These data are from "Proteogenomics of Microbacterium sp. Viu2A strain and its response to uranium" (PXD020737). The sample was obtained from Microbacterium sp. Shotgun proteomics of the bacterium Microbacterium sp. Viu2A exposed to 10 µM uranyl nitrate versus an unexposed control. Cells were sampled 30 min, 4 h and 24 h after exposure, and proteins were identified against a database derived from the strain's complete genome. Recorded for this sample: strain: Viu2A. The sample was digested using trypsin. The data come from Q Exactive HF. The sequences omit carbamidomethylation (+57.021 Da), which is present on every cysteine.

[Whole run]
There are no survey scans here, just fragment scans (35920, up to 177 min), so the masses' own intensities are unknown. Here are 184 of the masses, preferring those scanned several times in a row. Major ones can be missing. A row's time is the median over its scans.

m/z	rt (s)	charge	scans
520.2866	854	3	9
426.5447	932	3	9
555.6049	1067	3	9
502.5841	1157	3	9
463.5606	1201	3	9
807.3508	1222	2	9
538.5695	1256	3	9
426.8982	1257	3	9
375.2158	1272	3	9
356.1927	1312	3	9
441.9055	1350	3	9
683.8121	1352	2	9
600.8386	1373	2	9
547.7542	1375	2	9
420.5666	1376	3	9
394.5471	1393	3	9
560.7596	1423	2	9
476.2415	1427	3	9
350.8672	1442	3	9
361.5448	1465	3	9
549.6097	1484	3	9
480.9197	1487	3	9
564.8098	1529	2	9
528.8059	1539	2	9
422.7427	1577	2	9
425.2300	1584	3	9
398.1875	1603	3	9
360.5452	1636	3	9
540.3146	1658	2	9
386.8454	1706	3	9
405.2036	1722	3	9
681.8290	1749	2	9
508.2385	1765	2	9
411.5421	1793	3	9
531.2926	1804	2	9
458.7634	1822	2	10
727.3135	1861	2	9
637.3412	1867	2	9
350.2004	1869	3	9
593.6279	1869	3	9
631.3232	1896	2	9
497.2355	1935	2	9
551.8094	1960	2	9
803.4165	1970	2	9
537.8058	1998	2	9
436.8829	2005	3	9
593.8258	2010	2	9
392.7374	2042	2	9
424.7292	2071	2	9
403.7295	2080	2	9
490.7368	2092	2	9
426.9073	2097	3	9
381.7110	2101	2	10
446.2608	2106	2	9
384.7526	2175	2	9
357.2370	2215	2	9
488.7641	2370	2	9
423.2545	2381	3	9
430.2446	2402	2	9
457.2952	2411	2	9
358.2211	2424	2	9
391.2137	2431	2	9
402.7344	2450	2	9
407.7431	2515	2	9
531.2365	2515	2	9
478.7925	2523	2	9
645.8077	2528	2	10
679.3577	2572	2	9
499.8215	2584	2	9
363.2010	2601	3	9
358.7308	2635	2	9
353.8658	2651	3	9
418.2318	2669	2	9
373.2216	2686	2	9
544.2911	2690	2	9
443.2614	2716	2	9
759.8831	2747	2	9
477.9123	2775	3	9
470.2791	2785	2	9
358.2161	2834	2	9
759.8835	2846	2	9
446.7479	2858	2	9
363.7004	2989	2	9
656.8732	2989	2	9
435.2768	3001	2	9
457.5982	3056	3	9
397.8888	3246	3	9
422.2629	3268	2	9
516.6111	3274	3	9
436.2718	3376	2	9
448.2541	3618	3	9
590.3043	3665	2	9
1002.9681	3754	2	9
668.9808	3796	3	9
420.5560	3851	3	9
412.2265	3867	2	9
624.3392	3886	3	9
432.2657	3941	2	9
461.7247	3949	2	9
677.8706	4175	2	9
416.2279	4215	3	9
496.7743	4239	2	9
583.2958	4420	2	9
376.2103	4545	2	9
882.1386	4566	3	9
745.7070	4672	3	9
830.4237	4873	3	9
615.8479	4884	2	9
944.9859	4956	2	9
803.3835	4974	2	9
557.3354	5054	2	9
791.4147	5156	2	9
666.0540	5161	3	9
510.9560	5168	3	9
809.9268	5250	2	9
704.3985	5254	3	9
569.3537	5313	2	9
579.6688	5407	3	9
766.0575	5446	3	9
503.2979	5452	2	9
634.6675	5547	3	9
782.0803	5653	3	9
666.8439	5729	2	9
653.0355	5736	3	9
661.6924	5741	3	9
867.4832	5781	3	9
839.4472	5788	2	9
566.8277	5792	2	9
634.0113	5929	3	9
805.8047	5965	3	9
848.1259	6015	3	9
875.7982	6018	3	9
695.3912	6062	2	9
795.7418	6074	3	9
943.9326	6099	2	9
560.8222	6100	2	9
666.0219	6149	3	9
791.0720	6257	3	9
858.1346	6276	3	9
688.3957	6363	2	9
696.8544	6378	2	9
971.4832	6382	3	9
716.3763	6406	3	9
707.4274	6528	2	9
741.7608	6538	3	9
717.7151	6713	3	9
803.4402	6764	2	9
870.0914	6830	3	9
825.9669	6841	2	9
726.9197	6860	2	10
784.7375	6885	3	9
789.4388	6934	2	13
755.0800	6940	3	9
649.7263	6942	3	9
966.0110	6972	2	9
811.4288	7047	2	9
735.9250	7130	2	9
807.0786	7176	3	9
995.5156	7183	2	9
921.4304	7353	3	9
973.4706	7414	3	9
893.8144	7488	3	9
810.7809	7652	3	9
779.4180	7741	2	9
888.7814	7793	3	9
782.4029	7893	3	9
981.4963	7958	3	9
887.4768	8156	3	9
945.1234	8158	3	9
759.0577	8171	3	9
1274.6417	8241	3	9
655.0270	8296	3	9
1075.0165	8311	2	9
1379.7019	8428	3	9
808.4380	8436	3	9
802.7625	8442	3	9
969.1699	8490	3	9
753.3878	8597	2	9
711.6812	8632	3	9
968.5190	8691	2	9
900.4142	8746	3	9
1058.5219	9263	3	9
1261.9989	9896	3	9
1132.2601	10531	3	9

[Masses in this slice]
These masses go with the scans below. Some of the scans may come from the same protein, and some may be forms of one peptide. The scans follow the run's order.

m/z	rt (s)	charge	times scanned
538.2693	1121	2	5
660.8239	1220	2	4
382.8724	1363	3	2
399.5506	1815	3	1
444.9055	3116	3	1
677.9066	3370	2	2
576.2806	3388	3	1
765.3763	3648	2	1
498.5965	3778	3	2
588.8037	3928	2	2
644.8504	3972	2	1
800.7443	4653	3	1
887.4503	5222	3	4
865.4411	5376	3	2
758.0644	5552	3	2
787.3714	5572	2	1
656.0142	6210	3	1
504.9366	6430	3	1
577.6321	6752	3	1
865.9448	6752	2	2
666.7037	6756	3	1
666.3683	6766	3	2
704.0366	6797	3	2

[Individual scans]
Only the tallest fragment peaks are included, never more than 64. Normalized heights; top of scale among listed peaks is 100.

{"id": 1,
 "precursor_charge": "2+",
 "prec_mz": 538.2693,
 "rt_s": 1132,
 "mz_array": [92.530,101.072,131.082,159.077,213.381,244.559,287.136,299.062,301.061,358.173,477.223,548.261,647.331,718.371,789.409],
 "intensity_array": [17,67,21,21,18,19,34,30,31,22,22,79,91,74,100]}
Suggested sequence: SAQAAVAACAR
Probability: 0.99
Identified fragments: y4 = 477.223, y5 = 548.261, y6 = 647.331, y7 = 718.371, y8 = 789.409, b2 = 159.077, b3 = 287.136, b4 = 358.173, a2 = 131.082, Q immonium = 101.072

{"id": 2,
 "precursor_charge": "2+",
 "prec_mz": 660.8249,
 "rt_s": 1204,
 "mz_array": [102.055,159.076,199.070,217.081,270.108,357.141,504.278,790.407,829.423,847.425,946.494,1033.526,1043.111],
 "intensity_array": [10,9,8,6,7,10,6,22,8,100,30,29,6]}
Suggested sequence: ASESVGGTQTVER
Probability: 0.99
Identified fragments: y4 = 504.278, y7 = 790.407, y8 = 847.425, y9 = 946.494, y10 = 1033.526, b2 = 159.076, y8-H2O = 829.423, b3-H2O = 270.108, b4-H2O = 357.141, SE-H2O internal = 199.070, SE internal = 217.081, E immonium = 102.055

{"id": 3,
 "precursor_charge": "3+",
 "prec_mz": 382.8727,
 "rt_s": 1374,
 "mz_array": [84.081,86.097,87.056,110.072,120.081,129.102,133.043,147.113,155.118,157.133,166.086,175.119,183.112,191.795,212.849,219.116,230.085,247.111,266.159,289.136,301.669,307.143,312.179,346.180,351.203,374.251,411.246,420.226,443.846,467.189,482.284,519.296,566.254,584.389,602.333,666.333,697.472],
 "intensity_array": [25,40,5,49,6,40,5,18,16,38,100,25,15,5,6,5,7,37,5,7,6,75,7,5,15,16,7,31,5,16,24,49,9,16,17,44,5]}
Suggested sequence: HDVDVVAVHR
Probability: 0.99
Identified fragments: y1 = 175.119, y2 = 312.179, y3 = 411.246, y4 = 482.284, b4 = 467.189, b5 = 566.254, H immonium = 110.072

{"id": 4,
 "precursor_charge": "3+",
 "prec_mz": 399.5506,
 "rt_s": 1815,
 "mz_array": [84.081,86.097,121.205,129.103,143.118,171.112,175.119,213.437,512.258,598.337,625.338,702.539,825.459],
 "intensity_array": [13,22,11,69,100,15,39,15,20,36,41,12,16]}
Suggested sequence: AVSNSILHAER
Probability: 0.99
Identified fragments: y1 = 175.119, y4 = 512.258, y5 = 625.338, y7 = 825.459, b2 = 171.112, a2 = 143.118, L/I immonium = 86.097

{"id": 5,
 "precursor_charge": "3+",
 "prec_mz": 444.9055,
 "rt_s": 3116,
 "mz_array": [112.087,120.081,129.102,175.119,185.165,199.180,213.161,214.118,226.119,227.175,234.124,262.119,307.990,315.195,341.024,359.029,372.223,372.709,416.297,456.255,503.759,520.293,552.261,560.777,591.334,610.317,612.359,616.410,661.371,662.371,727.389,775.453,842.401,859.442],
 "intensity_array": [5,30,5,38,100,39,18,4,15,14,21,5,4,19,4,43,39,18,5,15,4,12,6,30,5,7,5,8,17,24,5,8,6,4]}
Suggested sequence: LVNFDDANLRR
Probability: 0.99
Identified fragments: y1 = 175.119, y5^2 = 315.195, y6^2 = 372.709, y7 = 859.442, y8^2 = 503.759, y9^2 = 560.777, y10^2 = 610.317, b2 = 213.161, y5-NH3 = 612.359, y6-NH3 = 727.389, y7-NH3 = 842.401, y9-NH3^2 = 552.261, b4-H2O = 456.255, a2 = 185.165, VN internal = 214.118, NF-CO internal = 234.124, NF internal = 262.119, R-NH3 immonium = 112.087, F immonium = 120.081

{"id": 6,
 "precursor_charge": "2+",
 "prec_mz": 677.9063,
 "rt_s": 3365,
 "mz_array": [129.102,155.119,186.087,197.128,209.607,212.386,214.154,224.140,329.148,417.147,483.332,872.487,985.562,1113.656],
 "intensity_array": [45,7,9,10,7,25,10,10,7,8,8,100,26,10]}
Suggested sequence: QLKLPESTVIAR
Probability: 0.90
Identified fragments: y8 = 872.487, y9 = 985.562, y10 = 1113.656, b4 = 483.332, b2-H2O = 224.140, a2 = 214.154

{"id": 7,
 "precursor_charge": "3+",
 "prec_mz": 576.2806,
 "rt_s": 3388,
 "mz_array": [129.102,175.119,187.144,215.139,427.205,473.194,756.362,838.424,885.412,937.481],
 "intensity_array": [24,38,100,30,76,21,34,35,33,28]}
Suggested sequence: QKLDDEIEDTIHDR
Probability: 0.90
Identified fragments: y1 = 175.119, y3 = 427.205, y6 = 756.362, y7 = 885.412, TI-CO internal = 187.144, TI internal = 215.139

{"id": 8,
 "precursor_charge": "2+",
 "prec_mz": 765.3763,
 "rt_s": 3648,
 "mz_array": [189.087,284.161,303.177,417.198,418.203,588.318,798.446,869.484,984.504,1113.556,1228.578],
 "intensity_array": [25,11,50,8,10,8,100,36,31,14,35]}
Suggested sequence: TSLDEDAPLAVDQR
Probability: 0.99
Identified fragments: y2 = 303.177, y3 = 418.203, y7 = 798.446, y8 = 869.484, y9 = 984.504, y10 = 1113.556, y11 = 1228.578, b2 = 189.087, b4 = 417.198, b3-H2O = 284.161

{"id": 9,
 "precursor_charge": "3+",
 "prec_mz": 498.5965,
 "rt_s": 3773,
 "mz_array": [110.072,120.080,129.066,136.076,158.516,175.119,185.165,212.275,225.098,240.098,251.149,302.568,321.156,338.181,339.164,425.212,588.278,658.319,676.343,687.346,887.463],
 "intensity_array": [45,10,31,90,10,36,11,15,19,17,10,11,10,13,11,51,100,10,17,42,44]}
Suggested sequence: EQVIHSLVYSYR
Probability: 0.99
Identified fragments: y1 = 175.119, y2 = 338.181, y3 = 425.212, y4 = 588.278, y5 = 687.346, y7 = 887.463, y2-NH3 = 321.156, b2-H2O = 240.098, b3-H2O = 339.164, b6-H2O = 676.343, HS internal = 225.098, IH internal = 251.149, H immonium = 110.072, Y immonium = 136.076

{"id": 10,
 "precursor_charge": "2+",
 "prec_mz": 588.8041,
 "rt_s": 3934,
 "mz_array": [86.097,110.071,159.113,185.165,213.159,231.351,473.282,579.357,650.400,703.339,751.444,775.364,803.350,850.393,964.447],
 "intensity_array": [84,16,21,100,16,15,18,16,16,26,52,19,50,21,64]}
Suggested sequence: LVNFDDANLR
Probability: 0.99
Identified fragments: y4 = 473.282, y6 = 703.339, y7 = 850.393, y8 = 964.447, b2 = 213.159, b7 = 775.364, a2 = 185.165, L/I immonium = 86.097

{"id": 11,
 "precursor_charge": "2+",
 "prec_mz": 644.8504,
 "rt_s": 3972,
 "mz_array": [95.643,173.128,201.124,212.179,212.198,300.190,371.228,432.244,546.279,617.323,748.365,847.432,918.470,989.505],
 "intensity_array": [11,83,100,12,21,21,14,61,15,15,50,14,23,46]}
Suggested sequence: SLVAAVMANPTSK
Probability: 0.99
Identified fragments: y4 = 432.244, y6 = 617.323, y7 = 748.365, y8 = 847.432, y9 = 918.470, y10 = 989.505, b2 = 201.124, b3 = 300.190, b4 = 371.228, a2 = 173.128

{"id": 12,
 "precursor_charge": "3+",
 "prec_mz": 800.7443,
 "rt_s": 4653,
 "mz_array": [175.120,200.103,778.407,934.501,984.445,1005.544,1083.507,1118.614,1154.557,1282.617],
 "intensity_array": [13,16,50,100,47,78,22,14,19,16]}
Suggested sequence: DDRAPSQVDVAQLAGVSTQTVSR
Probability: 0.90
Identified fragments: y1 = 175.120, y7 = 778.407, y9 = 934.501, y10 = 1005.544, y11 = 1118.614, b9 = 984.445, b10 = 1083.507, b11 = 1154.557, b12 = 1282.617, AQ internal = 200.103

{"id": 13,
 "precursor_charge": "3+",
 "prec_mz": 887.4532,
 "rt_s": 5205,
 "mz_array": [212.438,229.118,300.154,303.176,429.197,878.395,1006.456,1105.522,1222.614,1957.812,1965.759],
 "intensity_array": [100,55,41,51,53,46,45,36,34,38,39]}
Suggested sequence: DLAEIYGVRPEIAQVQSSTANDGAR
Probability: 0.90
Identified fragments: y3 = 303.176, y9 = 878.395, y10 = 1006.456, y11 = 1105.522, b2 = 229.118, b3 = 300.154, b4 = 429.197

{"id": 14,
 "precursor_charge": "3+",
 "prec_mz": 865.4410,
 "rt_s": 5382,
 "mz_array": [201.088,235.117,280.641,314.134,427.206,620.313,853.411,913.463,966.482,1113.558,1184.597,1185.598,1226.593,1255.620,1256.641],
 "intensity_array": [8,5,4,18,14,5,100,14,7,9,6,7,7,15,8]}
Suggested sequence: EALDKAGVEPTDIAAFIPHQANMR
Probability: 0.90
Identified fragments: y7 = 853.411, y7^2 = 427.206, y8 = 966.482, y9 = 1113.558, y10 = 1184.597, y11 = 1255.620, b2 = 201.088, b9 = 913.463, b12 = 1226.593, PH internal = 235.117, PTD internal = 314.134, y10 M+1 = 1185.598

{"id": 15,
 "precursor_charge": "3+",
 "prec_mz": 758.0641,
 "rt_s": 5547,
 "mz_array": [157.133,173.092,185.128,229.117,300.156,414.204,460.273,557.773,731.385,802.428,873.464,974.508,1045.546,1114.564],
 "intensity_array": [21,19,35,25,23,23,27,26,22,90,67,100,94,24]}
Suggested sequence: ARADKGTDAIDLATAAAAEAIEK
Probability: 0.90
Identified fragments: y4 = 460.273, y7 = 731.385, y8 = 802.428, y9 = 873.464, y10 = 974.508, y11 = 1045.546, b4 = 414.204, b11^2 = 557.773, AI-CO internal = 157.133, AT internal = 173.092, AI internal = 185.128, ID internal = 229.117

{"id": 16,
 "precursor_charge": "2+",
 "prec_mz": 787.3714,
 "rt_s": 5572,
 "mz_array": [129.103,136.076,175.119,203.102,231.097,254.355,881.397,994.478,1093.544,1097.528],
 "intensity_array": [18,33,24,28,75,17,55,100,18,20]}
Suggested sequence: TEYSVISDVEEFR
Probability: 0.90
Identified fragments: y1 = 175.119, y7 = 881.397, y9 = 1093.544, b2 = 231.097, b9 = 994.478, a2 = 203.102, Y immonium = 136.076

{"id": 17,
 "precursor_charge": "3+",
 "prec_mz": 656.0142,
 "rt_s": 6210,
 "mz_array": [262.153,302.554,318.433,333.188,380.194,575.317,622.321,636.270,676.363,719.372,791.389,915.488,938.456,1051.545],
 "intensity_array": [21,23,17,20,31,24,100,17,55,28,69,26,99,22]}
Suggested sequence: ELHLEPPVIFDTELASR
Probability: 0.99
Identified fragments: y2 = 262.153, y3 = 333.188, y5 = 575.317, y6 = 676.363, y7 = 791.389, y8 = 938.456, y9 = 1051.545, b3 = 380.194, b5 = 622.321, b6 = 719.372, b8 = 915.488

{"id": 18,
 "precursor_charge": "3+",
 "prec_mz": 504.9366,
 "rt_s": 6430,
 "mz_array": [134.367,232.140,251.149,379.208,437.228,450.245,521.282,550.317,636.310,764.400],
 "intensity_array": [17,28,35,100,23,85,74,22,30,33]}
Suggested sequence: WIHLVDLDAAFGR
Probability: 0.99
Identified fragments: y2 = 232.140, y3 = 379.208, y4 = 450.245, y5 = 521.282, y6 = 636.310, b3 = 437.228, b4 = 550.317, IH internal = 251.149

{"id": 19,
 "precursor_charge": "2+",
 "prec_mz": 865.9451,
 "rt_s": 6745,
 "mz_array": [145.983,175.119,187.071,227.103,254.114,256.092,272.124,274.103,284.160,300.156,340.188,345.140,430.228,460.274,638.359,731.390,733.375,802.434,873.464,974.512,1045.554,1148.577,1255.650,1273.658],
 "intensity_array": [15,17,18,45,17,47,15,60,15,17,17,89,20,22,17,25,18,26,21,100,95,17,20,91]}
Relative to scan 15, this peptide measures about 541.29 Da lighter. Recurring here: that scan's y4, y7, y8, y9, y10 and y11.
Suggested sequence: GTDAIDLATAAAAEAIEK
Probability: 0.99
Identified fragments: y4 = 460.274, y7 = 731.390, y8 = 802.434, y9 = 873.464, y10 = 974.512, y11 = 1045.554, y13 = 1273.658, b3 = 274.103, b4 = 345.140, y13-H2O = 1255.650, b3-H2O = 256.092, DA internal = 187.071, AAE-H2O internal = 254.114, AAE internal = 272.124, DAI internal = 300.156

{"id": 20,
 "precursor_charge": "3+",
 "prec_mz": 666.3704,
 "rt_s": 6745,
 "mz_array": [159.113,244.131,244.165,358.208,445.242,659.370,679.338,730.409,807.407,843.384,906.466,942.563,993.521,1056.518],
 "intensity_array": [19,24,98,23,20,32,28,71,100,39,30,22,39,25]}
Suggested sequence: SGVAADQVDLVIVATISNPK
Probability: 0.90
Identified fragments: y2 = 244.165, y3 = 358.208, y4 = 445.242, y6 = 659.370, y7 = 730.409, y9 = 942.563, b3 = 244.131, b9 = 843.384

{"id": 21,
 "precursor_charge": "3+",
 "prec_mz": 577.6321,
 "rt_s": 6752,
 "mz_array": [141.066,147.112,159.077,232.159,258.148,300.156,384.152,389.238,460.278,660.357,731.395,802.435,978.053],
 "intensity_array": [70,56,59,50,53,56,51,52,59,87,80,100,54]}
Same neutral mass as scan 19, at another charge and at about the same time. Recurring here: that scan's y4, y7 and y8.
Suggested sequence: GTDAIDLATAAAAEAIEK
Probability: 0.90
Identified fragments: y1 = 147.112, y3 = 389.238, y4 = 460.278, y6 = 660.357, y7 = 731.395, y8 = 802.435, b2 = 159.077, y2-H2O = 258.148, b2-H2O = 141.066, DAI internal = 300.156

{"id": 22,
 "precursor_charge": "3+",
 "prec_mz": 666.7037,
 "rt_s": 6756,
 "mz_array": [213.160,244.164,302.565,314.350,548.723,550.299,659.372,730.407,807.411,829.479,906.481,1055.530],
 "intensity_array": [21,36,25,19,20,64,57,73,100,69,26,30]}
Suggested sequence: SGVAADQVDLVIVATISNPK with an M+1 precursor
Probability: 0.90
Identified fragments: y2 = 244.164, y6 = 659.372, y7 = 730.407, y8 = 829.479, b11 = 1055.530, LV internal = 213.160

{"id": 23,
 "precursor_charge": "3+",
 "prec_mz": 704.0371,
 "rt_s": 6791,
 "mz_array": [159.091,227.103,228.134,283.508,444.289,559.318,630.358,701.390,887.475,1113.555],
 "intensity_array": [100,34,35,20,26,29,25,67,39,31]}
Suggested sequence: INLGTAALENPEWAADVIGR
Probability: 0.90
Identified fragments: y4 = 444.289, y5 = 559.318, y6 = 630.358, y7 = 701.390, y8 = 887.475, y10 = 1113.555, b2 = 228.134, PE internal = 227.103, W immonium = 159.091

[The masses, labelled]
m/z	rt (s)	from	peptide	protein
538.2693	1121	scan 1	SAQAAVAACAR	whiA
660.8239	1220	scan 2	ASESVGGTQTVER	IclR family transcriptional regulator (A0AAD3X1U8)
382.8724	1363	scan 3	HDVDVVAVHR	menD
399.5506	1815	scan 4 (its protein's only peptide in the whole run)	AVSNSILHAER	Gfo/Idh/MocA family oxidoreductase (A0AAD3X1T8) (rests on one peptide)
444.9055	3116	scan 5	LVNFDDANLRR	whiA
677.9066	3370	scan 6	QLKLPESTVIAR	Beta-ketoacyl-[acyl-carrier-protein] synthase III (A0A4Y4B9M6)
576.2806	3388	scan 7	QKLDDEIEDTIHDR	Membrane protein (A0A4Y4B760)
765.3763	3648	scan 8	TSLDEDAPLAVDQR	LacI family DNA-binding transcriptional regulator (A0ACD4B7T4)
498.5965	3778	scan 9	EQVIHSLVYSYR	rplT
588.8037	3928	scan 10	LVNFDDANLR	whiA
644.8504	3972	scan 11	SLVAAVMANPTSK	3'-5' exonuclease (A0A4Y4B8M2)
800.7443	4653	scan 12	DDRAPSQVDVAQLAGVSTQTVSR	LacI family DNA-binding transcriptional regulator (A0ACD4B7T4)
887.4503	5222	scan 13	DLAEIYGVRPEIAQVQSSTANDGAR	whiA
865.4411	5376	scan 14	EALDKAGVEPTDIAAFIPHQANMR	Beta-ketoacyl-[acyl-carrier-protein] synthase III (A0A4Y4B9M6)
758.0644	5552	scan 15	ARADKGTDAIDLATAAAAEAIEK	Beta-ketoacyl-[acyl-carrier-protein] synthase III (A0A4Y4B9M6)
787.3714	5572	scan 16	TEYSVISDVEEFR	3'-5' exonuclease (A0A4Y4B8M2)
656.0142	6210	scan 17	ELHLEPPVIFDTELASR	3'-5' exonuclease (A0A4Y4B8M2)
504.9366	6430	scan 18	WIHLVDLDAAFGR	hisA
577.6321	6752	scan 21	GTDAIDLATAAAAEAIEK	Beta-ketoacyl-[acyl-carrier-protein] synthase III (A0A4Y4B9M6)
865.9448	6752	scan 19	GTDAIDLATAAAAEAIEK	Beta-ketoacyl-[acyl-carrier-protein] synthase III (A0A4Y4B9M6)
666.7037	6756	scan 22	SGVAADQVDLVIVATISNPK with an M+1 precursor	Beta-ketoacyl-[acyl-carrier-protein] synthase III (A0A4Y4B9M6)
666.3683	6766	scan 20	SGVAADQVDLVIVATISNPK	Beta-ketoacyl-[acyl-carrier-protein] synthase III (A0A4Y4B9M6)
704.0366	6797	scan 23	INLGTAALENPEWAADVIGR	hisA

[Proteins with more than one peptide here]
- Scans 1, 5, 10 and 13: 4 peptides of Probable cell division protein WhiA (whiA, A0A4Y4B8D2, Microbacterium maritypicum). These scans cover residues 61-85 and 224-245 of its 325 residues.
- Scans 6, 14, 15, 19, 20, 21 and 22: 5 peptides of Beta-ketoacyl-[acyl-carrier-protein] synthase III (F6W70_09190, A0A4Y4B9M6, Microbacterium maritypicum). These scans cover residues 54-96, 240-263 and 271-282 of its 333 residues.
- Scans 8 and 12: 2 peptides of LacI family DNA-binding transcriptional regulator (NMQ05_02065, A0ACD4B7T4, Microbacterium maritypicum). These scans cover residues 8-30 and 159-172 of its 344 residues.
- Scans 11, 16 and 17: 3 peptides of 3'-5' exonuclease (MLI01_19570, A0A4Y4B8M2, Microbacterium maritypicum). These scans cover residues 2-14, 92-108 and 242-254 of its 397 residues.
- Scans 18 and 23: 2 peptides of 1-(5-phosphoribosyl)-5-[(5-phosphoribosylamino)methylideneamino] imidazole-4-carboxamide isomerase (hisA, A0A4Y4B3E9, Microbacterium maritypicum). These scans cover residues 54-66 and 108-127 of its 248 residues.